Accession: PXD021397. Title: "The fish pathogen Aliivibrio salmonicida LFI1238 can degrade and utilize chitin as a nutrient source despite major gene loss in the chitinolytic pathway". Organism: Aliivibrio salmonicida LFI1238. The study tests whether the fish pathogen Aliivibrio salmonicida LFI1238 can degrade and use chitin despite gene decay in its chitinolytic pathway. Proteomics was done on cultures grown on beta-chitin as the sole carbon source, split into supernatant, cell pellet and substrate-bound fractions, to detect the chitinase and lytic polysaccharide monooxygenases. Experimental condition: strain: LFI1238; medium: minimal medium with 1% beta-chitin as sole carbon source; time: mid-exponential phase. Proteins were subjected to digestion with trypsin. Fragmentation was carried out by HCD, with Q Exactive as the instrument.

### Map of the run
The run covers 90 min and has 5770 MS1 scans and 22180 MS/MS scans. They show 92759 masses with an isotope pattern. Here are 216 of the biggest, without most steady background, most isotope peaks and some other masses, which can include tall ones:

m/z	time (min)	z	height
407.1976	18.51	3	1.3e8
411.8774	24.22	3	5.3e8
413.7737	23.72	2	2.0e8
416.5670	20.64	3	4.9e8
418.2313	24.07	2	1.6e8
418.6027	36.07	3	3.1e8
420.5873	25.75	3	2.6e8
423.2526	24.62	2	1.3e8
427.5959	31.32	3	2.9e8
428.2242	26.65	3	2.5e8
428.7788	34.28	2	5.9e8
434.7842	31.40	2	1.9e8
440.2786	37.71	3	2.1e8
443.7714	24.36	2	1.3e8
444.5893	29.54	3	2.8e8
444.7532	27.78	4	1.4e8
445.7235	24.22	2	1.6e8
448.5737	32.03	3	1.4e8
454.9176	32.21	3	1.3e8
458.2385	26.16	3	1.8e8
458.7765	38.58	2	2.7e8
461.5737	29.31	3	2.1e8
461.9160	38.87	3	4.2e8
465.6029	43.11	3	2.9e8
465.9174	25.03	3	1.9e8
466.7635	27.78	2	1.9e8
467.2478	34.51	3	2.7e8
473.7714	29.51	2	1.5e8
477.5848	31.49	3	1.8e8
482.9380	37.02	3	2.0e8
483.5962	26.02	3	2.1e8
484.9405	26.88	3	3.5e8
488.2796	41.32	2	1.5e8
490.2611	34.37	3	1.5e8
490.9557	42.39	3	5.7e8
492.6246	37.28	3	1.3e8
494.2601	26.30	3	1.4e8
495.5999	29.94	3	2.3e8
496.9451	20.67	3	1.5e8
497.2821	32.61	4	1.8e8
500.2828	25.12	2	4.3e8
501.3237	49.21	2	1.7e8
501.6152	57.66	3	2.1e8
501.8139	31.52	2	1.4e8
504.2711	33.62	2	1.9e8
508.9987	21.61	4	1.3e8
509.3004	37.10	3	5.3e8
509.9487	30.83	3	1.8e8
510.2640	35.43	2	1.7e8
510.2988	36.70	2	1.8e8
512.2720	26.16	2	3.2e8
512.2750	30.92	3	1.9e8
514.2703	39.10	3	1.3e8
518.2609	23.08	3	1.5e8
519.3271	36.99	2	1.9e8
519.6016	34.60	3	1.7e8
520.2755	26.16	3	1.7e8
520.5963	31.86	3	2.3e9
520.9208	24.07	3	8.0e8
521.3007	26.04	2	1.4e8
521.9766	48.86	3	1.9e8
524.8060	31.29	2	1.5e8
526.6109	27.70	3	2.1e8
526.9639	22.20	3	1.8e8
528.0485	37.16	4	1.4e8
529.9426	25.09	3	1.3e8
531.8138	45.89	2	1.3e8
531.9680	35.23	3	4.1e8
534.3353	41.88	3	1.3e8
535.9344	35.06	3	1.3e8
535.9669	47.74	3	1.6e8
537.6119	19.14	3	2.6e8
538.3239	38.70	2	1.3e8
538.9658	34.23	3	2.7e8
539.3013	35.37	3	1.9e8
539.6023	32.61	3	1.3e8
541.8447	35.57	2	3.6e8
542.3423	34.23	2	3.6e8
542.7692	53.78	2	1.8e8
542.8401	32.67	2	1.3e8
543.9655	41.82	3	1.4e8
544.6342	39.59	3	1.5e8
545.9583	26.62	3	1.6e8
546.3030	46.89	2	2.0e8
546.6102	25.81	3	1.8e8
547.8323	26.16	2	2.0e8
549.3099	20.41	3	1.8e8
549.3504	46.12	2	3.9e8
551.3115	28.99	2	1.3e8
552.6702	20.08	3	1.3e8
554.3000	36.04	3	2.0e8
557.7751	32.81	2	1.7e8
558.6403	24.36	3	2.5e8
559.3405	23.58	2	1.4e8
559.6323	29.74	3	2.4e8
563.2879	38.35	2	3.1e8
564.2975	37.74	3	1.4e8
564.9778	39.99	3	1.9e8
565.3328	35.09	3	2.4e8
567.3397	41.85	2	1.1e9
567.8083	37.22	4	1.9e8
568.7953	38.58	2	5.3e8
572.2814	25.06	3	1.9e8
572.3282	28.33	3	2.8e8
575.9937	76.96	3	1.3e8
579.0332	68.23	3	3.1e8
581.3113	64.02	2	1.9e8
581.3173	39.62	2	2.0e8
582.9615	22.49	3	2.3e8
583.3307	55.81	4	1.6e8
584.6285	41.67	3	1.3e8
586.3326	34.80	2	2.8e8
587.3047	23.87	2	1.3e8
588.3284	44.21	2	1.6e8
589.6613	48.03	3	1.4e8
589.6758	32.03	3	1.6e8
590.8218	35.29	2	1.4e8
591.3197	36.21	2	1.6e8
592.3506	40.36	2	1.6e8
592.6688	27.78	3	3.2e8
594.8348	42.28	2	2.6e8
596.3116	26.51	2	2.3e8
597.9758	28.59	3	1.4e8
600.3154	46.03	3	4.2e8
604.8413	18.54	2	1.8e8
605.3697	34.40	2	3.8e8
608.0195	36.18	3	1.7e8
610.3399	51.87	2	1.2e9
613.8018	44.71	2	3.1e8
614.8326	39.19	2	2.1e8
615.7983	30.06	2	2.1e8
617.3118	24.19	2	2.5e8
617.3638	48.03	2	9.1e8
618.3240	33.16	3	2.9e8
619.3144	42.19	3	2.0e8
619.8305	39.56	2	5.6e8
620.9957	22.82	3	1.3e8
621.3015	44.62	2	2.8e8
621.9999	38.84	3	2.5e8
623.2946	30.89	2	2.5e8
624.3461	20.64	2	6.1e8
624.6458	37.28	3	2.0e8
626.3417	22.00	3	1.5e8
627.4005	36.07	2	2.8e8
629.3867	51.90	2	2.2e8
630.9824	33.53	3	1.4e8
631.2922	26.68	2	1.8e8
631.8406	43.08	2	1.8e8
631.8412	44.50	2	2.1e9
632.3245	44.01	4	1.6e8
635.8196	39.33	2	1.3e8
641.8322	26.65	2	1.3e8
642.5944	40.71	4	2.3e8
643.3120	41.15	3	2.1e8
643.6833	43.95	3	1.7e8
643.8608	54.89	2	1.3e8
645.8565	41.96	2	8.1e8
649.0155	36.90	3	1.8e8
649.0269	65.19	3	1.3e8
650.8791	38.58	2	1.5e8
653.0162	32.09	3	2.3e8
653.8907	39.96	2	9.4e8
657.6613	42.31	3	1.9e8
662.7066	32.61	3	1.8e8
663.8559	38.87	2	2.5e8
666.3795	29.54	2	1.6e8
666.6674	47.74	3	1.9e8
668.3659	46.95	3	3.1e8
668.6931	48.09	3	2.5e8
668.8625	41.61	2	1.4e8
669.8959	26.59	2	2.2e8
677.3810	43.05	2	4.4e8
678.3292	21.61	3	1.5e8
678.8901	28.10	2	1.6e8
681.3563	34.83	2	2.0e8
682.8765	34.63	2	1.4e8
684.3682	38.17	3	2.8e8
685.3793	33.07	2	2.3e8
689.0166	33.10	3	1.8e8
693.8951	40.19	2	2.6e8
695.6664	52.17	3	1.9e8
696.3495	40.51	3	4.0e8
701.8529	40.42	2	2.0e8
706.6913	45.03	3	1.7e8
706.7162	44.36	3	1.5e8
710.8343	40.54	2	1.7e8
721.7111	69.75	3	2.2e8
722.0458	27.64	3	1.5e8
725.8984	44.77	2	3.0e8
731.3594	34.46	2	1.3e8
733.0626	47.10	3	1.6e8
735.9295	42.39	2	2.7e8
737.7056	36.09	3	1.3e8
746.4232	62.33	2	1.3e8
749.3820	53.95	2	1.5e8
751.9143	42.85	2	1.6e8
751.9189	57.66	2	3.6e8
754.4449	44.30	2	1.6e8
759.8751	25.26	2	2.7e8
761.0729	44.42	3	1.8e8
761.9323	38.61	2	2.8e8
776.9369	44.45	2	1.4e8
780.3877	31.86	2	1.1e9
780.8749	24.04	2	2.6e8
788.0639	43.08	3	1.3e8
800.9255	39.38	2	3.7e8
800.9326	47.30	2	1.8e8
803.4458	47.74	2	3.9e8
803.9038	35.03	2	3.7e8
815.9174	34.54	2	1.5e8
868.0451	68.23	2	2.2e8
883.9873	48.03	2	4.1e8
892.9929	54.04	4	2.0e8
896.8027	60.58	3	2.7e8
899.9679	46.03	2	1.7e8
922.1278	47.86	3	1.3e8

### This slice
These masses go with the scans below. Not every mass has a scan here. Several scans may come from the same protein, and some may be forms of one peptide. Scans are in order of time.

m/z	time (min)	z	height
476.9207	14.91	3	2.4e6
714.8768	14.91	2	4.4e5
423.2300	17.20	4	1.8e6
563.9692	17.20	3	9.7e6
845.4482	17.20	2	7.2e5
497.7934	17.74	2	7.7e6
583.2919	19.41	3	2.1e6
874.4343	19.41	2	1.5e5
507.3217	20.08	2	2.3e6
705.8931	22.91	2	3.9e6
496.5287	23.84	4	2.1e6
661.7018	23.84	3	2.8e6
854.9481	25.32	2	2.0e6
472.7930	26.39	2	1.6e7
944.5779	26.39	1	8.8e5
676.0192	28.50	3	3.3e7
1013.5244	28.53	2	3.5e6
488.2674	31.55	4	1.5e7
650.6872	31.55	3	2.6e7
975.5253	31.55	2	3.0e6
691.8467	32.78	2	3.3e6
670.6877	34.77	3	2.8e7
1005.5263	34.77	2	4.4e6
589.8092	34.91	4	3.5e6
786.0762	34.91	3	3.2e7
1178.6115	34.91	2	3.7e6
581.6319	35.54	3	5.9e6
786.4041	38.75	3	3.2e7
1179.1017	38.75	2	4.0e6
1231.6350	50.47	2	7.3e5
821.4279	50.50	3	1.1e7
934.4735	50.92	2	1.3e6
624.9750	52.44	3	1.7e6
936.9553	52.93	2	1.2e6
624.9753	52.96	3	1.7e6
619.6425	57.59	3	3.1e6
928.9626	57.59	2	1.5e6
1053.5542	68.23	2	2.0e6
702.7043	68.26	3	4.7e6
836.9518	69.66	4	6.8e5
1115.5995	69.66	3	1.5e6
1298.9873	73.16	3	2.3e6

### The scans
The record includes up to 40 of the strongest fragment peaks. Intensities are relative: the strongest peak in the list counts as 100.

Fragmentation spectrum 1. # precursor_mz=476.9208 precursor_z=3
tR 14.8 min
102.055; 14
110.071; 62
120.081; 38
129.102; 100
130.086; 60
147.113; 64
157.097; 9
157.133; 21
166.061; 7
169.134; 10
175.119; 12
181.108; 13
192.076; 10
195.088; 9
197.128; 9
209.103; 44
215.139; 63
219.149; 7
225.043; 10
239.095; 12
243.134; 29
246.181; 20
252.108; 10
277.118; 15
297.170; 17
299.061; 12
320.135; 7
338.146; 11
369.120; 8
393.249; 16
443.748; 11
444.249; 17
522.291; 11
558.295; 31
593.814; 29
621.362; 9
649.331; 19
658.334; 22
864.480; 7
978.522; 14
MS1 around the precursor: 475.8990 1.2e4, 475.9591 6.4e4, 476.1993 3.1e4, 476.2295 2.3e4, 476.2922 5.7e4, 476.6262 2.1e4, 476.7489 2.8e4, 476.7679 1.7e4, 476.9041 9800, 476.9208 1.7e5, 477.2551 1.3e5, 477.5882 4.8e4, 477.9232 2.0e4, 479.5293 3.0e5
Matches:
* IEAHNDKVEFVK | very strong
Explained peaks: 102.055 [immonium E], 110.071 [immonium H], 120.081 [immonium F], 129.102 [y_1-H2O], 130.086 [y_1-NH3], 147.113 [y_1], 181.108 [AH-CO internal], 197.128 [y_3^2], 209.103 [AH internal], 215.139 [a_2], 243.134 [b_2], 246.181 [y_2], 252.108 [HN internal], 277.118 [EF internal], 320.135 [EAH-H2O internal], 338.146 [EAH internal], 393.249 [y_3], 522.291 [y_4], 558.295 [y_9^2], 593.814 [y_10^2], 621.362 [y_5], 649.331 [y_11-H2O^2], 658.334 [y_11^2], 864.480 [y_7], 978.522 [y_8]

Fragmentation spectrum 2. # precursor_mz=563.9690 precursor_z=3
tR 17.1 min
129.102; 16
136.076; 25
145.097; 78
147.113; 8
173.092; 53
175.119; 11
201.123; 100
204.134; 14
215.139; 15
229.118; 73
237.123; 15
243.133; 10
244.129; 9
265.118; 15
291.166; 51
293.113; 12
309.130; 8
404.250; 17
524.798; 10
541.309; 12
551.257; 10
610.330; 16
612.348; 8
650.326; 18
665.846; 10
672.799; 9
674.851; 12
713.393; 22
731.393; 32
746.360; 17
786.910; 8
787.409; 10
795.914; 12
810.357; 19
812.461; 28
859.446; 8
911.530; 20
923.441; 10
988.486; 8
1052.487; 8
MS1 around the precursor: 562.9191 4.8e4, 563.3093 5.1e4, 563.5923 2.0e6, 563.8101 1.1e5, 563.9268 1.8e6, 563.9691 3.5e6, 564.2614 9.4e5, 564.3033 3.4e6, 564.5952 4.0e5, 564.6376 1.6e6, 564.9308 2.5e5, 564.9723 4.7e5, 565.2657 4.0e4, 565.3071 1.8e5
Matches:
* VELENGHVVTAHISGK | very strong
Explained peaks: 129.102 [y_1-H2O], 147.113 [y_1], 201.123 [a_2], 204.134 [y_2], 215.139 [EL-CO internal], 229.118 [b_2], 243.133 [EL internal], 291.166 [y_3], 309.130 [NGH internal], 404.250 [y_4], 524.798 [y_10^2], 541.309 [y_5], 610.330 [y_12^2], 612.348 [y_6], 665.846 [y_13-H2O^2], 674.851 [y_13^2], 713.393 [y_7], 731.393 [y_14^2], 786.910 [y_15-H2O^2], 787.409 [y_15-NH3^2], 795.914 [y_15^2], 812.461 [y_8], 911.530 [y_9]
Probably co-isolated: TAATYEEIC[Carbamidomethyl]AEM[Oxidation]KR (3+, m/z 563.59): 173.092 [b_2], 175.119 [y_1], 244.129 [b_3], 650.326 [y_5], 810.357 [y_6], 923.441 [y_7], 1052.487 [y_8]

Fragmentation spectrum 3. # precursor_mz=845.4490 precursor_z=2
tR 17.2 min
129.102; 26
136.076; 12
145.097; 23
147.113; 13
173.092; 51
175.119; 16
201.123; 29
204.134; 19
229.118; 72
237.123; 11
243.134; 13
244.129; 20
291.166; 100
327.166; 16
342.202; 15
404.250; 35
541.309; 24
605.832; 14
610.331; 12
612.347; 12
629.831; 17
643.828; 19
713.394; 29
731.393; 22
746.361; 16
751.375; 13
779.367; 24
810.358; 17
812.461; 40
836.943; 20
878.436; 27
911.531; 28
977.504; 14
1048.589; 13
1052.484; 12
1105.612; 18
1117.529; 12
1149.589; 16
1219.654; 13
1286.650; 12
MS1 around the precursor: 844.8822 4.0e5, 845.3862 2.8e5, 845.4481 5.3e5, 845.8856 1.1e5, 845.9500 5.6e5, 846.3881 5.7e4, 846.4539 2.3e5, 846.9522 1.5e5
The same neutral mass as scan 2, in a different charge state and at about the same time. The peaks in common include scan 2's y_4, y_5, y_6, y_7, y_8, y_9, y_12^2 and y_14^2.
Matches:
* VELENGHVVTAHISGK | very strong
Explained peaks: 129.102 [y_1-H2O], 145.097 [TA-CO internal], 147.113 [y_1], 173.092 [TA internal], 201.123 [a_2], 204.134 [y_2], 229.118 [b_2], 243.134 [EL internal], 291.166 [y_3], 342.202 [b_3], 404.250 [y_4], 541.309 [y_5], 610.331 [y_12^2], 612.347 [y_6], 643.828 [b_12^2], 713.394 [y_7], 731.393 [y_14^2], 751.375 [a_7], 779.367 [b_7], 812.461 [y_8], 836.943 [parent-NH3^2], 878.436 [b_8], 911.531 [y_9], 977.504 [b_9], 1048.589 [y_10], 1105.612 [y_11], 1149.589 [b_11], 1219.654 [y_12], 1286.650 [b_12]

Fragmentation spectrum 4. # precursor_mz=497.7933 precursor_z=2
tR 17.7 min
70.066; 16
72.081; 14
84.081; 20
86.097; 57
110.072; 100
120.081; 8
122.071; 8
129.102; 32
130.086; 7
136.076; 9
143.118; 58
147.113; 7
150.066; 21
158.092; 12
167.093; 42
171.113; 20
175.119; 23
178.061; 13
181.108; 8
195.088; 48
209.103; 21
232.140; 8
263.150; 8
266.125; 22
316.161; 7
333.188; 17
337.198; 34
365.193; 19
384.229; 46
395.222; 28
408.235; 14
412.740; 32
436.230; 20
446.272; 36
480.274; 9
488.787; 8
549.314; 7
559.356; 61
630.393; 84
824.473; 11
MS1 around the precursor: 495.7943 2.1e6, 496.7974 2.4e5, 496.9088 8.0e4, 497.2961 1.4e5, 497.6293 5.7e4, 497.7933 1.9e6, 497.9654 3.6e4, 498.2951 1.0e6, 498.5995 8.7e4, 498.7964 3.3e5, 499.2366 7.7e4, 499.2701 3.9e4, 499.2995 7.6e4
Matches:
* GLGHAILTGR | very strong
Explained peaks: 86.097 [immonium L/I], 110.072 [immonium H], 143.118 [a_2], 158.092 [y_1-NH3], 167.093 [GH-CO internal], 171.113 [b_2], 175.119 [y_1], 181.108 [HA-CO internal], 195.088 [GH internal], 209.103 [HA internal], 232.140 [y_2], 266.125 [GHA internal], 316.161 [y_3-NH3], 333.188 [y_3], 337.198 [a_4], 365.193 [b_4], 384.229 [y_7^2], 408.235 [a_5], 412.740 [y_8^2], 436.230 [b_5], 446.272 [y_4], 488.787 [parent-H2O^2], 549.314 [b_6], 559.356 [y_5], 630.393 [y_6], 824.473 [y_8]

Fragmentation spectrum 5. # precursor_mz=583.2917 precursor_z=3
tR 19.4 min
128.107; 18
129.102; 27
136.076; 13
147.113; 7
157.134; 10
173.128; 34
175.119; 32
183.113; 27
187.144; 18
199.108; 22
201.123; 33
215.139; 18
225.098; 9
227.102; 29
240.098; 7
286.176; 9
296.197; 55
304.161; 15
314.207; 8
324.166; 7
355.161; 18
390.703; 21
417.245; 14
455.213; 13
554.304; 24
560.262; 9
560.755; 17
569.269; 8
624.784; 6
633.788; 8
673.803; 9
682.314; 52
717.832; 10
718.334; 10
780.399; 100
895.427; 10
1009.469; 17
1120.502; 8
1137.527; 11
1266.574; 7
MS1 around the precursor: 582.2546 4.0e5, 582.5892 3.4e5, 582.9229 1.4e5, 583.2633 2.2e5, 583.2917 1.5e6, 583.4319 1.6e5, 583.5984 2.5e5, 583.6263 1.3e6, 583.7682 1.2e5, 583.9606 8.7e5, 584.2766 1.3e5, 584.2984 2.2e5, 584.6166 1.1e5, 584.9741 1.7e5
Matches:
* VTLAPEQNDPEHIER | very strong
Explained peaks: 173.128 [a_2], 175.119 [y_1], 183.113 [b_2-H2O], 187.144 [TL-CO internal], 199.108 [PE-CO internal], 201.123 [b_2], 215.139 [TL internal], 227.102 [PE internal], 286.176 [TLA internal], 296.197 [b_3-H2O], 304.161 [y_2], 314.207 [b_3], 355.161 [PEQ internal], 390.703 [y_6^2], 417.245 [y_3], 554.304 [y_4], 560.262 [y_9-H2O^2], 560.755 [y_9-NH3^2], 569.269 [y_9^2], 624.784 [y_10-H2O^2], 633.788 [y_10^2], 673.803 [y_11-NH3^2], 682.314 [y_11^2], 717.832 [y_12^2], 718.334 [y_12^2 13C], 780.399 [y_6], 895.427 [y_7], 1009.469 [y_8], 1120.502 [y_9-NH3], 1137.527 [y_9], 1266.574 [y_10]

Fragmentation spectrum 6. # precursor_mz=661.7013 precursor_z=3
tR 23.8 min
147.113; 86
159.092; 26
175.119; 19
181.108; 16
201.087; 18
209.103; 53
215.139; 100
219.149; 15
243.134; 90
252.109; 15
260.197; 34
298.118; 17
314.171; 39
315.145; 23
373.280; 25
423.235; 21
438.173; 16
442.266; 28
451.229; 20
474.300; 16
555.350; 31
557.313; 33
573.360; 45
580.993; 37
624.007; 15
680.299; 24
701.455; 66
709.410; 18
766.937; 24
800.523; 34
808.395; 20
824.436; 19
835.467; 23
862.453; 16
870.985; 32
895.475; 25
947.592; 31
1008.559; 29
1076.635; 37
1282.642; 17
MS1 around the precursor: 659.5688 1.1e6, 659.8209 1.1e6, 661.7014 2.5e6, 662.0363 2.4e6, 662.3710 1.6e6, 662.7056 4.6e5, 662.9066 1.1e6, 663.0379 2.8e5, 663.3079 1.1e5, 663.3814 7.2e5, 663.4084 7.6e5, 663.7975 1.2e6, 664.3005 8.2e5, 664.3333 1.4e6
Against scan 1, the neutral mass is about 554.34 Da heavier. Shared peaks include scan 1's b_2 and y_1. Shifted by that mass, divided by the ion's charge: that scan's y_2 to 800.523 (y_7 here), y_3 to 947.592 (y_8 here), y_3^2 to 474.300 (y_8^2 here), y_4 to 1076.635 (y_9 here), y_9^2 to 835.467 (y_14^2 here).
Matches:
* IEAHNDKVEFVKAELLK | very strong
Explained peaks: 147.113 [y_1], 181.108 [AH-CO internal], 201.087 [EA internal], 209.103 [AH internal], 215.139 [a_2], 243.134 [b_2], 252.109 [HN internal], 260.197 [y_2], 314.171 [b_3], 373.280 [y_3], 423.235 [a_4], 438.173 [AHND internal], 442.266 [KAEL internal], 451.229 [b_4], 474.300 [y_8^2], 555.350 [y_5-H2O], 557.313 [y_14^3], 573.360 [y_5], 580.993 [y_15^3], 624.007 [y_16^3], 680.299 [b_6], 701.455 [y_6], 766.937 [y_13^2], 800.523 [y_7], 808.395 [b_7], 835.467 [y_14^2], 862.453 [b_15^2], 870.985 [y_15^2], 947.592 [y_8], 1076.635 [y_9], 1282.642 [b_11]

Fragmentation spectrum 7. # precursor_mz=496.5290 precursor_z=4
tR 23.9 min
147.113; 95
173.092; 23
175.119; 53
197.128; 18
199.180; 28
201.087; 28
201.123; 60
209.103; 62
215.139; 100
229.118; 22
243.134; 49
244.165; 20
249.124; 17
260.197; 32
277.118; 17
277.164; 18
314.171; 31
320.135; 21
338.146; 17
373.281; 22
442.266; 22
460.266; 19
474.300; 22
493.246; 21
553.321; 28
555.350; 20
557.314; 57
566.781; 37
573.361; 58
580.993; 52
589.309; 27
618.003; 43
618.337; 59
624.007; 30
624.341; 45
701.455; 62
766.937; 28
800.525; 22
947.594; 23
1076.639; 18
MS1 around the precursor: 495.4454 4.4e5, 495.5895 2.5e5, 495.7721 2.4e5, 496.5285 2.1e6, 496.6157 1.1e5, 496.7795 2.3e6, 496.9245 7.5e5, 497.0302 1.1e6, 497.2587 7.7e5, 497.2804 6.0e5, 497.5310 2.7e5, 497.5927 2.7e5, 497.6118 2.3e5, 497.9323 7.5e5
Same neutral mass as scan 6, in a different charge state and at about the same time. The peaks in common include scan 6's y_7, y_8, y_8^2, y_9, y_13^2, y_14^3, y_15^3 and y_16^3.
Matches:
* IEAHNDKVEFVKAELLK | very strong
Explained peaks: 147.113 [y_1], 173.092 [EA-CO internal], 201.087 [EA internal], 201.123 [VE-CO internal], 209.103 [AH internal], 215.139 [a_2], 229.118 [VE internal], 243.134 [b_2], 249.124 [EF-CO internal], 260.197 [y_2], 277.118 [EF internal], 314.171 [b_3], 320.135 [EAH-H2O internal], 338.146 [EAH internal], 373.281 [y_3], 442.266 [KAEL internal], 474.300 [y_8^2], 555.350 [y_5-H2O], 557.314 [y_14^3], 573.361 [y_5], 580.993 [y_15^3], 624.007 [y_16^3], 624.341 [y_16^3 13C], 701.455 [y_6], 766.937 [y_13^2], 800.525 [y_7], 947.594 [y_8], 1076.639 [y_9]

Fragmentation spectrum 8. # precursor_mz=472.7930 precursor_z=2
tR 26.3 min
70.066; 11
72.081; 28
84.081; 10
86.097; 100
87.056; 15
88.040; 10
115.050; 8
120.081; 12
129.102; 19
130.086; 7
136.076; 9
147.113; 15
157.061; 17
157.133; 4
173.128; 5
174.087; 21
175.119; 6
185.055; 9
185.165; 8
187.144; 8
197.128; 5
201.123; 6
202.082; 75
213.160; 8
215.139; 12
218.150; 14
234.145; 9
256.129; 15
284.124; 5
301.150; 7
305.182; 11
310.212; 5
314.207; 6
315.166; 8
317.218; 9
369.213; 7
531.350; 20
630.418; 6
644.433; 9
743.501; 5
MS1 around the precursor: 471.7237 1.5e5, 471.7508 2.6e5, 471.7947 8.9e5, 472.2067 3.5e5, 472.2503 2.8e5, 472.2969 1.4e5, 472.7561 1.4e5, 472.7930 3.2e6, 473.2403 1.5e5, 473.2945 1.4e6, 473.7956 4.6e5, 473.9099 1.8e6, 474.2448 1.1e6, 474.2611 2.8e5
Matches:
* SNVLTIVAK | very strong
Explained peaks: 72.081 [immonium V], 84.081 [immonium K-NH3], 86.097 [immonium L/I], 87.056 [immonium N], 129.102 [y_1-H2O], 130.086 [y_1-NH3], 147.113 [y_1], 174.087 [a_2], 185.055 [b_2-NH3], 185.165 [VL-CO internal], 187.144 [LT-CO internal], 197.128 [LT-H2O internal], 201.123 [y_2-NH3], 202.082 [b_2], 213.160 [VL internal], 215.139 [LT internal], 218.150 [y_2], 284.124 [b_3-NH3], 301.150 [b_3], 314.207 [y_6-NH3^2], 317.218 [y_3], 531.350 [y_5], 644.433 [y_6], 743.501 [y_7]

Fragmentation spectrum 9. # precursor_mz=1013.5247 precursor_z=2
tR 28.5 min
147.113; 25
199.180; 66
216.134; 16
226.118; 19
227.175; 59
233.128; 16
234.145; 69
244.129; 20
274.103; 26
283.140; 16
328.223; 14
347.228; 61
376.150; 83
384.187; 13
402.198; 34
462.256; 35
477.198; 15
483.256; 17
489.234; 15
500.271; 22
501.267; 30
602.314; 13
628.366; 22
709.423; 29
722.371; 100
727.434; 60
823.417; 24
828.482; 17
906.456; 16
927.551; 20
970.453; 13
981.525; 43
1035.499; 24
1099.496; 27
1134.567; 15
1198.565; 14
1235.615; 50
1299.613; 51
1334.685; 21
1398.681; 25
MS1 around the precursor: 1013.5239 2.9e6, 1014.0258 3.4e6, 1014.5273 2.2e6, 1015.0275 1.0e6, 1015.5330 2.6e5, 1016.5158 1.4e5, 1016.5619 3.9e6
Matches:
* ILTGDKVTVEM[Oxidation]TPYDLSK | very strong
Explained peaks: 147.113 [y_1], 199.180 [a_2], 216.134 [y_2-H2O], 227.175 [b_2], 234.145 [y_2], 244.129 [DK internal], 274.103 [TGD internal], 328.223 [b_3], 347.228 [y_3], 376.150 [PYD internal], 402.198 [TGDK internal], 462.256 [y_4], 477.198 [TVEM[Oxidation] internal], 489.234 [PYDL internal], 500.271 [b_5], 602.314 [b_11^2], 628.366 [b_6], 709.423 [b_7-H2O], 722.371 [y_6], 727.434 [b_7], 823.417 [y_7], 828.482 [b_8], 906.456 [y_8-CH4SO], 927.551 [b_9], 970.453 [y_8], 981.525 [parent-CH4SO^2], 1035.499 [y_9-CH4SO], 1099.496 [y_9], 1134.567 [y_10-CH4SO], 1198.565 [y_10], 1235.615 [y_11-CH4SO], 1299.613 [y_11], 1334.685 [y_12-CH4SO], 1398.681 [y_12]

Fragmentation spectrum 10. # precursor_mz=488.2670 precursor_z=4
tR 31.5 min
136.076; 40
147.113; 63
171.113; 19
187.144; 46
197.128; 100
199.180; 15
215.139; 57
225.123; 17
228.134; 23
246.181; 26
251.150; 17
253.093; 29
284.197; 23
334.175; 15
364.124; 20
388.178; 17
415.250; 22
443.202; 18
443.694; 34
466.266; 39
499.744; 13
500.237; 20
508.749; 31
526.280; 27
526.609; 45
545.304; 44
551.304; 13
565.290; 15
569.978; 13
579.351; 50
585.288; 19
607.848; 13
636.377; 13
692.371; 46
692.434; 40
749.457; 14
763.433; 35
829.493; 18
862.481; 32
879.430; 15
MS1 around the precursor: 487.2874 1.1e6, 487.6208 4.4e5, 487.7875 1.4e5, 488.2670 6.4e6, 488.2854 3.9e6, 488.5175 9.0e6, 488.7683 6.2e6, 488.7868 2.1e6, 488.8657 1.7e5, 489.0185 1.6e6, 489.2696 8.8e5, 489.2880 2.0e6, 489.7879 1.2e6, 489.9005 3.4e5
Matches:
* ELLQDHLNSAHLIGYVK | very strong
Explained peaks: 136.076 [immonium Y], 147.113 [y_1], 215.139 [a_2], 225.123 [b_2-H2O], 246.181 [y_2], 284.197 [LIG internal], 334.175 [IGY internal], 415.250 [y_7^2], 466.266 [y_4], 551.304 [y_10^2], 569.978 [y_15^3], 579.351 [y_5], 607.848 [y_11^2], 692.434 [y_6], 829.493 [y_7]

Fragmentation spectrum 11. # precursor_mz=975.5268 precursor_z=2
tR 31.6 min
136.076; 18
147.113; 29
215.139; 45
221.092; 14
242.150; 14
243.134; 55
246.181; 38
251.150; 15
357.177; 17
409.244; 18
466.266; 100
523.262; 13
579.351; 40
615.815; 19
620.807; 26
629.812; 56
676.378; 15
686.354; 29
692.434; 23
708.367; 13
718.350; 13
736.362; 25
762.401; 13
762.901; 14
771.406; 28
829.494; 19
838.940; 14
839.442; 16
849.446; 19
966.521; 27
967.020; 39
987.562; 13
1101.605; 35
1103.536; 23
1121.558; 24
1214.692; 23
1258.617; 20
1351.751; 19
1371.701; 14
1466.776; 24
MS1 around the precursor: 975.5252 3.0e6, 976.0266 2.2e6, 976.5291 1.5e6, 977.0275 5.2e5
The same neutral mass as scan 10, in a different charge state and at about the same time. The peaks in common include that scan's y_1, y_2, y_4, y_5, y_6 and y_7.
Matches:
* ELLQDHLNSAHLIGYVK | very strong
Explained peaks: 136.076 [immonium Y], 147.113 [y_1], 215.139 [a_2], 221.092 [GY internal], 242.150 [LQ internal], 243.134 [b_2], 246.181 [y_2], 251.150 [HL internal], 357.177 [LQD internal], 409.244 [y_3], 466.266 [y_4], 579.351 [y_5], 620.807 [b_11-H2O^2], 629.812 [b_11^2], 676.378 [y_12^2], 686.354 [b_12^2], 692.434 [y_6], 708.367 [a_6], 718.350 [b_6-H2O], 736.362 [b_6], 762.401 [b_14-H2O^2], 762.901 [b_14-NH3^2], 771.406 [b_14^2], 829.494 [y_7], 849.446 [b_7], 966.521 [parent-H2O^2], 967.020 [parent-NH3^2], 987.562 [y_9], 1101.605 [y_10], 1121.558 [b_10], 1214.692 [y_11], 1258.617 [b_11], 1351.751 [y_12], 1371.701 [b_12], 1466.776 [y_13]

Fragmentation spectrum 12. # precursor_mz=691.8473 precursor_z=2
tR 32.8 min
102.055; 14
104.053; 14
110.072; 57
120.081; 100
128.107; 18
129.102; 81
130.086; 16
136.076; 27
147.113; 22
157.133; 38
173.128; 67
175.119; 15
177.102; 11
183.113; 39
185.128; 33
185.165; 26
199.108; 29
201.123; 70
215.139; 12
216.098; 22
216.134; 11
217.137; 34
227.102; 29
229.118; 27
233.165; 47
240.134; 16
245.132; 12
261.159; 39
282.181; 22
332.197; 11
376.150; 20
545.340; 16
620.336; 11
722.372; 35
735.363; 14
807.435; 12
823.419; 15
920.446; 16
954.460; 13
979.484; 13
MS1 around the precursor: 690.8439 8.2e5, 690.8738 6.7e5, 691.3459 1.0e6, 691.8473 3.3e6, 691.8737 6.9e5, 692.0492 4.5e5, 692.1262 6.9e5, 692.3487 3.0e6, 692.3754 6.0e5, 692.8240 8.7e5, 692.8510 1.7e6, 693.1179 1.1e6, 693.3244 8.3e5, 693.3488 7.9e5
Relative to scan 9, this peptide measures about 643.35 Da lighter. The peaks in common include that scan's y_1, y_6 and y_7.
Matches:
* VTVEMTPYDLSK | strong
Explained peaks: 102.055 [immonium E], 104.053 [immonium M], 129.102 [y_1-H2O], 130.086 [y_1-NH3], 136.076 [immonium Y], 147.113 [y_1], 173.128 [a_2], 183.113 [b_2-H2O], 201.123 [b_2], 216.134 [y_2-H2O], 282.181 [b_3-H2O], 376.150 [PYD internal], 722.372 [y_6], 823.419 [y_7], 954.460 [y_8]

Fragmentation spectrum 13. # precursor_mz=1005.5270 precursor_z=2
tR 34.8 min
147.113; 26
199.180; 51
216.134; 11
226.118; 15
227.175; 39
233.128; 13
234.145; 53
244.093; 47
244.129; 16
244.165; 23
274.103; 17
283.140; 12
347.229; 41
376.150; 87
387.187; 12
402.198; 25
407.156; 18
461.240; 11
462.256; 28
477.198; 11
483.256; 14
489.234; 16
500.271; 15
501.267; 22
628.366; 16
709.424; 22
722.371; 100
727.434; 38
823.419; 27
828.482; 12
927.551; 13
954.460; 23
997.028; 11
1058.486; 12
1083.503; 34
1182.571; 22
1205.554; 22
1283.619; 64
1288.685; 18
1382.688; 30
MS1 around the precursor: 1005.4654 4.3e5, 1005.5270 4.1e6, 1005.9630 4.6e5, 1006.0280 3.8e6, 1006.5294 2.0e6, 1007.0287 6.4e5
Compared with scan 9, the neutral mass is about 16.00 Da lighter. The peaks in common include scan 9's b_8, b_9, y_1, y_2, y_3, y_4, y_6 and y_7. Shifted by that mass: scan 9's y_8 to 954.460, y_9 to 1083.503, y_10 to 1182.571, y_11 to 1283.619, y_12 to 1382.688.
Matches:
* ILTGDKVTVEMTPYDLSK | very strong
Explained peaks: 147.113 [y_1], 199.180 [a_2], 216.134 [y_2-H2O], 227.175 [b_2], 234.145 [y_2], 244.129 [DK internal], 274.103 [TGD internal], 347.229 [y_3], 376.150 [PYD internal], 387.187 [LTGD internal], 402.198 [TGDK internal], 462.256 [y_4], 477.198 [TPYD internal], 489.234 [PYDL internal], 500.271 [b_5], 628.366 [b_6], 709.424 [b_7-H2O], 722.371 [y_6], 727.434 [b_7], 823.419 [y_7], 828.482 [b_8], 927.551 [b_9], 954.460 [y_8], 1083.503 [y_9], 1182.571 [y_10], 1283.619 [y_11], 1288.685 [b_12], 1382.688 [y_12]

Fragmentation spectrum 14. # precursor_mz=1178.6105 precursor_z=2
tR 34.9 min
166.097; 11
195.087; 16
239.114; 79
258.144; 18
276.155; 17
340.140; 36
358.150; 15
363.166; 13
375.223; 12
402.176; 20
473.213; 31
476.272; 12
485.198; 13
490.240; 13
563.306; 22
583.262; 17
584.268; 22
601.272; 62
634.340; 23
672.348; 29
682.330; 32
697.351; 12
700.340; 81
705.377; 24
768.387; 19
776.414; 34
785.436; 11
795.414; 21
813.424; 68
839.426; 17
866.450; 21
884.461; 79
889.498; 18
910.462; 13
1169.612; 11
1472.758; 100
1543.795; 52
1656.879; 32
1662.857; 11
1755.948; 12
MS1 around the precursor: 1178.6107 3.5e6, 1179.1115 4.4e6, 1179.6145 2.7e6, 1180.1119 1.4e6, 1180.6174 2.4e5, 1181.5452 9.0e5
Matches:
* HTYAQVIAPNGSEVIAAASTVEK | very strong
Explained peaks: 239.114 [b_2], 258.144 [y_2-H2O], 276.155 [y_2], 363.166 [YAQ internal], 375.223 [y_3], 402.176 [b_3], 473.213 [b_4], 476.272 [y_4], 485.198 [PNGSE internal], 563.306 [y_5], 583.262 [b_5-H2O], 584.268 [PNGSEV internal], 601.272 [b_5], 634.340 [y_6], 672.348 [a_6], 682.330 [b_6-H2O], 700.340 [b_6], 705.377 [y_7], 776.414 [y_8], 795.414 [b_7-H2O], 813.424 [b_7], 866.450 [b_8-H2O], 884.461 [b_8], 889.498 [y_9], 1169.612 [parent-H2O^2], 1472.758 [y_15], 1543.795 [y_16], 1656.879 [y_17], 1755.948 [y_18]

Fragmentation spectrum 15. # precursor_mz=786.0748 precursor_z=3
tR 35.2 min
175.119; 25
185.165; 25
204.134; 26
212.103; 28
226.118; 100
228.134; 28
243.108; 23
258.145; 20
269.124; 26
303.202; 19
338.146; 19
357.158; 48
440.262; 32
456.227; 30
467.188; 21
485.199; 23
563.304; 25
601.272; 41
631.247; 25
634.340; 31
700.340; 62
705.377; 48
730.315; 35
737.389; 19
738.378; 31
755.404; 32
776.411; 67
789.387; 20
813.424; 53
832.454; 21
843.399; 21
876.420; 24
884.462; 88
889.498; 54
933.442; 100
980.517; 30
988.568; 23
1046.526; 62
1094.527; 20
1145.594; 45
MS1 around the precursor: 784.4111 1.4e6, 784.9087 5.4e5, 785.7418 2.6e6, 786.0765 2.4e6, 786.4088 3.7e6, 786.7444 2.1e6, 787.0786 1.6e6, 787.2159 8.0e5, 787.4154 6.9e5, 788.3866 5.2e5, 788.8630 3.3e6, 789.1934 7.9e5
Same neutral mass as scan 14, in a different charge state and at about the same time. The peaks in common include that scan's b_6, b_7, b_8, y_5, y_6, y_7, y_8 and y_9.
Matches:
* HTYAQVIAPNGSEVIAAASTVEK | strong
Explained peaks: 258.145 [y_2-H2O], 269.124 [PNG internal], 485.199 [PNGSE internal], 563.304 [y_5], 601.272 [b_5], 634.340 [y_6], 700.340 [b_6], 705.377 [y_7], 776.411 [y_8], 813.424 [b_7], 884.462 [b_8], 889.498 [y_9], 988.568 [y_10]

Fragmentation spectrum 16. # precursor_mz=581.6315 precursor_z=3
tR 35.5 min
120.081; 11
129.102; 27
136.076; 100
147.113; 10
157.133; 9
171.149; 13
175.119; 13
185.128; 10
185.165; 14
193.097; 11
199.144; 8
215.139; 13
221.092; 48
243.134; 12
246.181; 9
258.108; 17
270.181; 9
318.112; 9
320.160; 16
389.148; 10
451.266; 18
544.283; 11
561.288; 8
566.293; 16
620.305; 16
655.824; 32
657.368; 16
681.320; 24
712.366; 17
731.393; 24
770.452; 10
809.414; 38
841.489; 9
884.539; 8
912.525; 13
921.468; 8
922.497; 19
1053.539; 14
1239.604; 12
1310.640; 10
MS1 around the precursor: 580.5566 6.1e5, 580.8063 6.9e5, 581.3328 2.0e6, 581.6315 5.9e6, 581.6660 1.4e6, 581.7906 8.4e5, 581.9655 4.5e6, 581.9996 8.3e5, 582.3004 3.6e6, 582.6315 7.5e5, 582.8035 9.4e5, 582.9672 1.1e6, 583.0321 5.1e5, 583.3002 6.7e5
Matches:
* YGVIAGEMIKDDLYR | very strong
Explained peaks: 136.076 [immonium Y], 157.133 [IA-CO internal], 175.119 [y_1], 185.128 [IA internal], 193.097 [a_2], 221.092 [b_2], 258.108 [AGE internal], 270.181 [GVI internal], 318.112 [GEM internal], 320.160 [b_3], 389.148 [AGEM internal], 451.266 [y_3], 566.293 [y_4], 620.305 [y_10^2], 655.824 [y_11^2], 681.320 [y_5], 712.366 [y_12^2], 809.414 [y_6], 922.497 [y_7], 1053.539 [y_8], 1239.604 [y_10], 1310.640 [y_11]
Probably co-isolated: TRSQAILAAVGIAEDVK (3+, m/z 581.33): 147.113 [y_1], 246.181 [y_2], 544.283 [b_5], 561.288 [y_5], 657.368 [b_6], 731.393 [y_7], 770.452 [b_7], 841.489 [b_8], 912.525 [b_9]

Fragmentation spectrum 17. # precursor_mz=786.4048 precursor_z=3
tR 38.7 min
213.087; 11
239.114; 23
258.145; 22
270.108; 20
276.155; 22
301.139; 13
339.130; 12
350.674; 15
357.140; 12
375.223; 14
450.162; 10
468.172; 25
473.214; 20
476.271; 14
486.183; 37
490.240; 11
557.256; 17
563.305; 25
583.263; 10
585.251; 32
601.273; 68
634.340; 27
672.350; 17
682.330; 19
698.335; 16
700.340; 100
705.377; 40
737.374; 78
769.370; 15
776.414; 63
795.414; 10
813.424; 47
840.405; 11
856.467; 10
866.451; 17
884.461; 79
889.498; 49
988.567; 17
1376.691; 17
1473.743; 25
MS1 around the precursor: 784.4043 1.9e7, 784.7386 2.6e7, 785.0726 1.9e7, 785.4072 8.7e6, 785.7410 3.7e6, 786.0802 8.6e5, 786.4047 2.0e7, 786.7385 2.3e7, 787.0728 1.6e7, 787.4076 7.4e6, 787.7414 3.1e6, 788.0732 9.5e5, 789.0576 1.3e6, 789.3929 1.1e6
Against scan 14, this peptide measures about 0.99 Da heavier. Shared peaks include scan 14's y_2, y_3, y_4, y_5, y_6, y_7, y_8 and y_9. Moved by the same mass: that scan's y_15 to 1473.743.
Matches:
* HTYAQVIAPN[Deamidated]GSEVIAAASTVEK | strong
Explained peaks: 213.087 [PN[Deamidated] internal], 239.114 [b_2], 258.145 [y_2-H2O], 270.108 [PN[Deamidated]G internal], 276.155 [y_2], 301.139 [b_5^2], 350.674 [b_6^2], 357.140 [PN[Deamidated]GS internal], 375.223 [y_3], 473.214 [b_4], 476.271 [y_4], 486.183 [PN[Deamidated]GSE internal], 563.305 [y_5], 583.263 [b_5-H2O], 585.251 [PN[Deamidated]GSEV internal], 601.273 [b_5], 634.340 [y_6], 672.350 [a_6], 682.330 [b_6-H2O], 700.340 [b_6], 705.377 [y_7], 737.374 [y_15^2], 776.414 [y_8], 795.414 [b_7-H2O], 813.424 [b_7], 856.467 [a_8], 866.451 [b_8-H2O], 884.461 [b_8], 889.498 [y_9], 988.567 [y_10], 1376.691 [y_14], 1473.743 [y_15]

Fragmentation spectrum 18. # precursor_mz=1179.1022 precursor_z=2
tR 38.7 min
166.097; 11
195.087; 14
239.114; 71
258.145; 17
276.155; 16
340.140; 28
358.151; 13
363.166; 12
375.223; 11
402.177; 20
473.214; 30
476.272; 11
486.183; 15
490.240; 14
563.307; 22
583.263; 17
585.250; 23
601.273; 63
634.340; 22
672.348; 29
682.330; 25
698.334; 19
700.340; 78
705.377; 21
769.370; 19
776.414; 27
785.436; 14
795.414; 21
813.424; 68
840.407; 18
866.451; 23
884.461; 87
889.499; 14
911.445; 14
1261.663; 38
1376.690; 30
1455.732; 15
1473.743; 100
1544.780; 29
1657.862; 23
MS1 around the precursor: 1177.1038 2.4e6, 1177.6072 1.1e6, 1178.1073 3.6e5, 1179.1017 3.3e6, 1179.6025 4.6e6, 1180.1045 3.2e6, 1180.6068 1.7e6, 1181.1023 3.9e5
The same neutral mass as scan 17, in a different charge state and at about the same time. The peaks in common include that scan's y_4, y_5, y_6, y_7, y_8, y_9, y_14 and y_15.
Matches:
* HTYAQVIAPN[Deamidated]GSEVIAAASTVEK | very strong
Explained peaks: 239.114 [b_2], 258.145 [y_2-H2O], 276.155 [y_2], 363.166 [YAQ internal], 375.223 [y_3], 402.177 [b_3], 473.214 [b_4], 476.272 [y_4], 486.183 [PN[Deamidated]GSE internal], 563.307 [y_5], 583.263 [b_5-H2O], 585.250 [PN[Deamidated]GSEV internal], 601.273 [b_5], 634.340 [y_6], 672.348 [a_6], 682.330 [b_6-H2O], 700.340 [b_6], 705.377 [y_7], 776.414 [y_8], 795.414 [b_7-H2O], 813.424 [b_7], 866.451 [b_8-H2O], 884.461 [b_8], 889.499 [y_9], 1261.663 [y_13], 1376.690 [y_14], 1455.732 [y_15-H2O], 1473.743 [y_15], 1544.780 [y_16], 1657.862 [y_17]

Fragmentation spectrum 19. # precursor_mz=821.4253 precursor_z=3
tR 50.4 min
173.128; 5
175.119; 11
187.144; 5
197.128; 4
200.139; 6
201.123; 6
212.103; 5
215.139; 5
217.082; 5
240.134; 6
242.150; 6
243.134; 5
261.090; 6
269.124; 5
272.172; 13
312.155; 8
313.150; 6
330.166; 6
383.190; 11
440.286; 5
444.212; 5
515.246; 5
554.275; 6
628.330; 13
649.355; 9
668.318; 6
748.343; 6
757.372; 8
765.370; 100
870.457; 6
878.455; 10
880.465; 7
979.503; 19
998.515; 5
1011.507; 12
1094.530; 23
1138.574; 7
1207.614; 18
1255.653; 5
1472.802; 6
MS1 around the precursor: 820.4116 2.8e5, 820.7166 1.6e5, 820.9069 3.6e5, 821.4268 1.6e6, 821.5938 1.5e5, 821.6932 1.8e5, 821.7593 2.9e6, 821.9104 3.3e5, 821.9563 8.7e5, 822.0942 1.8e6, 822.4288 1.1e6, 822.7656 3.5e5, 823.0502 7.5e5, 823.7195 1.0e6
Matches:
* AKEDAIELQGTVLDTLPNTMFR | very strong
Explained peaks: 173.128 [TV-CO internal], 175.119 [y_1], 187.144 [TL-CO internal], 197.128 [TL-H2O internal], 200.139 [b_2], 201.123 [TV internal], 212.103 [PN internal], 215.139 [TL internal], 217.082 [DT internal], 242.150 [LQ internal], 243.134 [IE internal], 312.155 [b_3-NH3], 313.150 [PNT internal], 330.166 [LDT internal], 383.190 [y_6^2], 444.212 [b_4], 515.246 [b_5], 554.275 [y_4], 628.330 [b_6], 668.318 [y_5], 748.343 [y_6-NH3], 757.372 [b_7], 765.370 [y_6], 870.457 [b_8], 878.455 [y_7], 979.503 [y_8], 998.515 [b_9], 1094.530 [y_9], 1138.574 [b_11-H2O], 1207.614 [y_10], 1255.653 [b_12]

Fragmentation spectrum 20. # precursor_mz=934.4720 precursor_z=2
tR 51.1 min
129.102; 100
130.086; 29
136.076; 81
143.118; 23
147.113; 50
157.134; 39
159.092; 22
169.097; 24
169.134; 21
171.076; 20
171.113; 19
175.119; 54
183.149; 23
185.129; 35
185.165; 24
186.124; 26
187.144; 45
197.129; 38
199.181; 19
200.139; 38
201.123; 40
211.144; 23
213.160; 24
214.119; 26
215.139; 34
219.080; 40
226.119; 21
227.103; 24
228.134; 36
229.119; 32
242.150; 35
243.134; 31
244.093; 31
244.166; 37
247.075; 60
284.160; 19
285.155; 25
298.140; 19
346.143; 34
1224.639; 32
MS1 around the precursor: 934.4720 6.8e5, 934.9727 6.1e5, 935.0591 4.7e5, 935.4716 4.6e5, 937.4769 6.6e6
Matches:
* DMVANLAIFDRDFNVK | strong
Explained peaks: 129.102 [y_1-H2O], 130.086 [y_1-NH3], 147.113 [y_1], 219.080 [a_2], 247.075 [b_2], 346.143 [b_3], 1224.639 [y_10]

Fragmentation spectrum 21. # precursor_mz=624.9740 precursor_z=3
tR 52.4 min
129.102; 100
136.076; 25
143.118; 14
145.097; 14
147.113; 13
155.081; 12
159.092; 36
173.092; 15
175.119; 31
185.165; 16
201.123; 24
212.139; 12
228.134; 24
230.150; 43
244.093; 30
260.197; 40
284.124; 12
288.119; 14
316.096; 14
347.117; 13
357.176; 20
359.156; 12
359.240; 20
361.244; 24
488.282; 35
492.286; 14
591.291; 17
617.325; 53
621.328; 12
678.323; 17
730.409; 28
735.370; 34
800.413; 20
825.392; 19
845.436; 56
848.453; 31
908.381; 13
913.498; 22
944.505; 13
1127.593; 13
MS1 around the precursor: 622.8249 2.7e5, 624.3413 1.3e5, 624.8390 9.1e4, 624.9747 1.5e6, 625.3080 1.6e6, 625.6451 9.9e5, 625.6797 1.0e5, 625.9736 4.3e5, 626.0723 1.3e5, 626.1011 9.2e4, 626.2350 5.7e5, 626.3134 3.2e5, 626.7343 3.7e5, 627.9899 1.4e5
Matches:
* ATEGM[Oxidation]VSSFVLNEMTKL | very strong
Explained peaks: 145.097 [a_2], 155.081 [b_2-H2O], 173.092 [b_2], 260.197 [y_2], 284.124 [b_3-H2O], 288.119 [TEG internal], 357.176 [LNE internal], 359.156 [b_4], 361.244 [y_3], 492.286 [y_4], 621.328 [y_5], 735.370 [y_6], 848.453 [y_7], 908.381 [b_9-H2O]

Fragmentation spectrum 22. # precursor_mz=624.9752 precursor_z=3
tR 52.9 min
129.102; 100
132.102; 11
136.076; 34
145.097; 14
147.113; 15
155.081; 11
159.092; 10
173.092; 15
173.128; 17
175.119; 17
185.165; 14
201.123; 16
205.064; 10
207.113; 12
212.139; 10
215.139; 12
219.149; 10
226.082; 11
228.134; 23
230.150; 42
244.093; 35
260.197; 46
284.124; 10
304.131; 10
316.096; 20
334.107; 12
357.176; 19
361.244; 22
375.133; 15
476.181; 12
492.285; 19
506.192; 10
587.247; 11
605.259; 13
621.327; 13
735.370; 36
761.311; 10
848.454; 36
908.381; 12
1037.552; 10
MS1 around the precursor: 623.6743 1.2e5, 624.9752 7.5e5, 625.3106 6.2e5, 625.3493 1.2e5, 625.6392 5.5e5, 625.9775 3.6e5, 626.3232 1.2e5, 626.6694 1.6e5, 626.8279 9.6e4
Same precursor as scan 21 and at about the same time. The peaks in common include scan 21's b_2, y_2, y_3, y_4, y_5, y_6 and y_7.
Matches:
* ATEGM[Oxidation]VSSFVLNEMTKL | very strong
Explained peaks: 132.102 [y_1], 145.097 [a_2], 155.081 [b_2-H2O], 173.092 [b_2], 260.197 [y_2], 284.124 [b_3-H2O], 304.131 [GM[Oxidation]V internal], 316.096 [EGM[Oxidation]-H2O internal], 334.107 [EGM[Oxidation] internal], 357.176 [LNE internal], 361.244 [y_3], 375.133 [NEM internal], 476.181 [NEMT internal], 492.285 [y_4], 506.192 [b_5], 587.247 [b_6-H2O], 605.259 [b_6], 621.327 [y_5], 735.370 [y_6], 761.311 [b_8-H2O], 848.454 [y_7], 908.381 [b_9-H2O]

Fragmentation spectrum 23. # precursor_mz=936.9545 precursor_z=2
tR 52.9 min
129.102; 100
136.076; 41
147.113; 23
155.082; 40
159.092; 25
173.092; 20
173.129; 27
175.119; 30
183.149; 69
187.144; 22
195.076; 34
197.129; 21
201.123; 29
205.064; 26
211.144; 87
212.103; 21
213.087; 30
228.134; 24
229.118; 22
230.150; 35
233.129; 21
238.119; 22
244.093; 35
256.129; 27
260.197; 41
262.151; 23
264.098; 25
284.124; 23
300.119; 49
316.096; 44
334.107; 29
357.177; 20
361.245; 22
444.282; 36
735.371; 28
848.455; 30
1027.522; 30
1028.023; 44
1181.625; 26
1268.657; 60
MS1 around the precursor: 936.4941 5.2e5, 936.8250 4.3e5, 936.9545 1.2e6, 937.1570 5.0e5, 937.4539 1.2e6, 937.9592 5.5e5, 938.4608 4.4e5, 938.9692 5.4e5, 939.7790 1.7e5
The same neutral mass as scan 21, in a different charge state. Recurring here: scan 21's b_2, y_2, y_3, y_6 and y_7.
Matches:
* ATEGM[Oxidation]VSSFVLNEMTKL | strong
Explained peaks: 155.082 [b_2-H2O], 173.092 [b_2], 260.197 [y_2], 284.124 [b_3-H2O], 316.096 [EGM[Oxidation]-H2O internal], 334.107 [EGM[Oxidation] internal], 357.177 [LNE internal], 361.245 [y_3], 735.371 [y_6], 848.455 [y_7], 1181.625 [y_10], 1268.657 [y_11]

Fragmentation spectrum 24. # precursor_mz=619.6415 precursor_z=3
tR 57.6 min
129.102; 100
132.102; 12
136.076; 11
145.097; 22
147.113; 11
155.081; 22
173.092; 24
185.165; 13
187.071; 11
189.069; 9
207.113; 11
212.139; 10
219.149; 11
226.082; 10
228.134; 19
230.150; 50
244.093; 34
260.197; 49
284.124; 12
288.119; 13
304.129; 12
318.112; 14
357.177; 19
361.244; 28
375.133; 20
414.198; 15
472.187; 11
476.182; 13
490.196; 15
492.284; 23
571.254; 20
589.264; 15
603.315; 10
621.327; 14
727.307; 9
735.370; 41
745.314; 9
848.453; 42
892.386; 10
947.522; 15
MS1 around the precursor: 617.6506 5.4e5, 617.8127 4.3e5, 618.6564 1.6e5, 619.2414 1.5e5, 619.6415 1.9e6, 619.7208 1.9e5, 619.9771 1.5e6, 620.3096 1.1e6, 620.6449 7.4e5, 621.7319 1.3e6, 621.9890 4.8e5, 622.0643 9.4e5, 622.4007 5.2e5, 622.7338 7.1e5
Compared with scan 23, this peptide measures about 15.99 Da lighter. The peaks in common include scan 23's b_2, y_2, y_3, y_6 and y_7.
Matches:
* ATEGMVSSFVLNEMTKL | very strong
Explained peaks: 132.102 [y_1], 145.097 [a_2], 155.081 [b_2-H2O], 173.092 [b_2], 187.071 [EG internal], 189.069 [GM internal], 212.139 [TK-H2O internal], 226.082 [NE-H2O internal], 228.134 [LN internal], 230.150 [TK internal], 244.093 [NE internal], 260.197 [y_2], 284.124 [b_3-H2O], 288.119 [TEG internal], 318.112 [EGM internal], 357.177 [LNE internal], 361.244 [y_3], 375.133 [NEM internal], 472.187 [b_5-H2O], 476.182 [NEMT internal], 490.196 [b_5], 492.284 [y_4], 571.254 [b_6-H2O], 589.264 [b_6], 603.315 [y_5-H2O], 621.327 [y_5], 735.370 [y_6], 745.314 [b_8-H2O], 848.453 [y_7], 892.386 [b_9-H2O], 947.522 [y_8]

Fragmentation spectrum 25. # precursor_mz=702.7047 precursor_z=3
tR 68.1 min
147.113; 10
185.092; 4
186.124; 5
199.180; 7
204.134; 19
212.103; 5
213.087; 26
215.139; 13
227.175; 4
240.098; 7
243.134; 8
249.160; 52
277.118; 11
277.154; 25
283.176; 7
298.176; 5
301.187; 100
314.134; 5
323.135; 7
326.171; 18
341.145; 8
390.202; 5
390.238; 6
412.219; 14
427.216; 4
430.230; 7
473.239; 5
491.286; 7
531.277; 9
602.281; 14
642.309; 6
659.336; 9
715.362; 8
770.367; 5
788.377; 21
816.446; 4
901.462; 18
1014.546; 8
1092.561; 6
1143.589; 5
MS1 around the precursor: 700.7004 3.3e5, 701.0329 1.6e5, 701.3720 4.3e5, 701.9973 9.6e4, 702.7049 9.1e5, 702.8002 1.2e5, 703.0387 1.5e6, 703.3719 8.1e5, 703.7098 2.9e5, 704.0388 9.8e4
Matches:
* YILTPDIFEIIEQTEPGK | very strong
Explained peaks: 147.113 [y_1], 185.092 [PD-CO internal], 186.124 [y_2-H2O], 199.180 [IL-CO internal], 204.134 [y_2], 213.087 [PD internal], 215.139 [LT internal], 227.175 [IL internal], 243.134 [EI internal], 249.160 [a_2], 277.118 [FE internal], 277.154 [b_2], 283.176 [y_3-H2O], 301.187 [y_3], 314.134 [TPD internal], 326.171 [PDI internal], 390.202 [IFE internal], 390.238 [b_3], 412.219 [y_4-H2O], 427.216 [LTPD internal], 430.230 [y_4], 473.239 [PDIF internal], 491.286 [b_4], 531.277 [y_5], 602.281 [PDIFE internal], 642.309 [y_6-NH3], 659.336 [y_6], 715.362 [PDIFEI internal], 770.367 [y_7-H2O], 788.377 [y_7], 816.446 [b_7], 901.462 [y_8], 1014.546 [y_9], 1092.561 [b_9], 1143.589 [y_10]

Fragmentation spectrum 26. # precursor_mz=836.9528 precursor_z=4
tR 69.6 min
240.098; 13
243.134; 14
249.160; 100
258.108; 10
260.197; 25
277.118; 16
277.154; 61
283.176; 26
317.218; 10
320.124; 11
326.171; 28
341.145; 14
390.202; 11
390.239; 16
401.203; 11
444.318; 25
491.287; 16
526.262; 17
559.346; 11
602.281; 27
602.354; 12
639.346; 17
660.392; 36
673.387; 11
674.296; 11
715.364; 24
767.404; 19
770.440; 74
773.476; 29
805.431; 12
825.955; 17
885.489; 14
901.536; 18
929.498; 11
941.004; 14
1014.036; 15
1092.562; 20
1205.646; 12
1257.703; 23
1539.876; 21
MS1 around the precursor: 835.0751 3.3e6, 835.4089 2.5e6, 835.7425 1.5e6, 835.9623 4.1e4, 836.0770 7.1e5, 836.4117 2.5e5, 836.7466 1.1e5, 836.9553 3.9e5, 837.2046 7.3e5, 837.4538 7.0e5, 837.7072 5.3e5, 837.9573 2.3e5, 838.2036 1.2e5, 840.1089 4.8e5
Relative to scan 25, this peptide measures about 1238.69 Da heavier. Shared peaks include scan 25's b_2, b_3, b_4 and b_9. Shifted by that mass: scan 25's y_3 to 1539.876 (y_15 here).
Matches:
* YILTPDIFEIIEQTEPGKGGEIQITDALLK | very strong
Explained peaks: 240.098 [EQ-H2O internal], 243.134 [EI internal], 249.160 [a_2], 258.108 [EQ internal], 260.197 [y_2], 277.118 [FE internal], 277.154 [b_2], 283.176 [PGK internal], 326.171 [PDI internal], 390.202 [IFE internal], 390.239 [b_3], 401.203 [ITDA internal], 444.318 [y_4], 491.287 [b_4], 526.262 [PGKGGE internal], 559.346 [y_5], 602.281 [PDIFE internal], 660.392 [y_6], 715.364 [PDIFEI internal], 770.440 [y_15^2], 773.476 [y_7], 825.955 [y_16-H2O^2], 885.489 [y_17^2], 901.536 [y_8], 941.004 [y_18-NH3^2], 1014.036 [y_19^2], 1092.562 [b_9], 1205.646 [b_10], 1257.703 [y_12], 1539.876 [y_15]

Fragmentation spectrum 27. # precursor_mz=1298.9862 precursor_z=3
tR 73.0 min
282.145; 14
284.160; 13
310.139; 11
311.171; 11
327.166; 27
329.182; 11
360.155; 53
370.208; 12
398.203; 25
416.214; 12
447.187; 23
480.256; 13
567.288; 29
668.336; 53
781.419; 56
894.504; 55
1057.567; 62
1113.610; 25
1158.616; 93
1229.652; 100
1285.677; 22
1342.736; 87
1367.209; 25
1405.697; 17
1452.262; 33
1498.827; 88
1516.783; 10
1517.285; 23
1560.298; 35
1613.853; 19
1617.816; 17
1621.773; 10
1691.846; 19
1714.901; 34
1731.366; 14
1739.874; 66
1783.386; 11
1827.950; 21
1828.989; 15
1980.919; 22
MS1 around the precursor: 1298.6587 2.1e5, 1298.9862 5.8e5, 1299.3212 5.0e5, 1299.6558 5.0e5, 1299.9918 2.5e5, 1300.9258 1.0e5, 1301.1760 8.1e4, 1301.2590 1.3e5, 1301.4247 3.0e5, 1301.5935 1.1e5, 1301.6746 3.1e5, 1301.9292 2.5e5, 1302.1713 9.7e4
Matches: no reliable match

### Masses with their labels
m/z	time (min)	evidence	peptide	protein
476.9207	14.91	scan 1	IEAHNDKVEFVK	ABM domain-containing protein (B6ELV5)
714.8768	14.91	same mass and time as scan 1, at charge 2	IEAHNDKVEFVK	ABM domain-containing protein (B6ELV5)
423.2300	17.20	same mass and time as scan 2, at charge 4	VELENGHVVTAHISGK	infA
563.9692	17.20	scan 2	VELENGHVVTAHISGK	infA
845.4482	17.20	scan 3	VELENGHVVTAHISGK	infA
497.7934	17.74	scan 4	GLGHAILTGR	galU
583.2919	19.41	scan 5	VTLAPEQNDPEHIER	nagA
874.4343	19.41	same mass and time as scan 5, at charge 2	VTLAPEQNDPEHIER	nagA
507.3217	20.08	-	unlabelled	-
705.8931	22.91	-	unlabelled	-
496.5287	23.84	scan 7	IEAHNDKVEFVKAELLK	ABM domain-containing protein (B6ELV5)
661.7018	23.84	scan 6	IEAHNDKVEFVKAELLK	ABM domain-containing protein (B6ELV5)
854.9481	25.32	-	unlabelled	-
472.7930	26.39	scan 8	SNVLTIVAK	ABM domain-containing protein (B6ELV5)
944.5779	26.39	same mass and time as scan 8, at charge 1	SNVLTIVAK	ABM domain-containing protein (B6ELV5)
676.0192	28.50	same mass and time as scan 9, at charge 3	ILTGDKVTVEM[Oxidation]TPYDLSK	infA
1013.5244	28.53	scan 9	ILTGDKVTVEM[Oxidation]TPYDLSK	infA
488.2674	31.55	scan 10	ELLQDHLNSAHLIGYVK	ABM domain-containing protein (B6ELV5)
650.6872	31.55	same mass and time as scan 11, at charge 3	ELLQDHLNSAHLIGYVK	ABM domain-containing protein (B6ELV5)
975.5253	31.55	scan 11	ELLQDHLNSAHLIGYVK	ABM domain-containing protein (B6ELV5)
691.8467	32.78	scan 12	VTVEMTPYDLSK	infA
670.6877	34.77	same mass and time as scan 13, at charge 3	ILTGDKVTVEMTPYDLSK	infA
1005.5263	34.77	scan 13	ILTGDKVTVEMTPYDLSK	infA
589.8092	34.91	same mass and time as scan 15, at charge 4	HTYAQVIAPNGSEVIAAASTVEK	rplR
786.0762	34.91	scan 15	HTYAQVIAPNGSEVIAAASTVEK	rplR
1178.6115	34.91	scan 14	HTYAQVIAPNGSEVIAAASTVEK	rplR
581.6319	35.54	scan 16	YGVIAGEMIKDDLYR	galU
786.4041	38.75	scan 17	HTYAQVIAPN[Deamidated]GSEVIAAASTVEK	rplR
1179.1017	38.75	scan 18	HTYAQVIAPN[Deamidated]GSEVIAAASTVEK	rplR
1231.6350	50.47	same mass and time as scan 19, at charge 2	AKEDAIELQGTVLDTLPNTMFR	infA
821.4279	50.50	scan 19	AKEDAIELQGTVLDTLPNTMFR	infA
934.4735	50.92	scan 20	DMVANLAIFDRDFNVK	nagA
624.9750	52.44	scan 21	ATEGM[Oxidation]VSSFVLNEMTKL	ABM domain-containing protein (B6ELV5)
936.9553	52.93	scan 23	ATEGM[Oxidation]VSSFVLNEMTKL	ABM domain-containing protein (B6ELV5)
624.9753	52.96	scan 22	ATEGM[Oxidation]VSSFVLNEMTKL	ABM domain-containing protein (B6ELV5)
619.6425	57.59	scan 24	ATEGMVSSFVLNEMTKL	ABM domain-containing protein (B6ELV5)
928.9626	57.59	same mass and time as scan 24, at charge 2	ATEGMVSSFVLNEMTKL	ABM domain-containing protein (B6ELV5)
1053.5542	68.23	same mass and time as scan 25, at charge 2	YILTPDIFEIIEQTEPGK	galU
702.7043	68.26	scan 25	YILTPDIFEIIEQTEPGK	galU
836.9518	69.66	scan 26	YILTPDIFEIIEQTEPGKGGEIQITDALLK	galU
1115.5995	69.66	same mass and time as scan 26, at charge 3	YILTPDIFEIIEQTEPGKGGEIQITDALLK	galU
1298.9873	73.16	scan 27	unlabelled	-

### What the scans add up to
- Scans 1, 6, 7, 8, 10, 11, 21, 22, 23 and 24: 5 peptides of ABM domain-containing protein (VSAL_I1588, B6ELV5). These scans cover residues 2-27 and 63-96 of its 96 residues.
- Scans 2, 3, 9, 12, 13 and 19: 4 peptides of Translation initiation factor IF-1 (infA, B6EIX5). These scans cover residues 2-39 and 47-64 of its 72 residues.
- Scans 4, 16, 25 and 26: 4 peptides of UTP--glucose-1-phosphate uridylyltransferase (galU, B6EM52). These scans cover residues 107-116, 169-183 and 206-235 of its 289 residues.
- Scans 5 and 20: 2 peptides of N-acetylglucosamine-6-phosphate deacetylase (nagA, B6EHL5). These scans cover residues 166-180 and 352-367 of its 378 residues.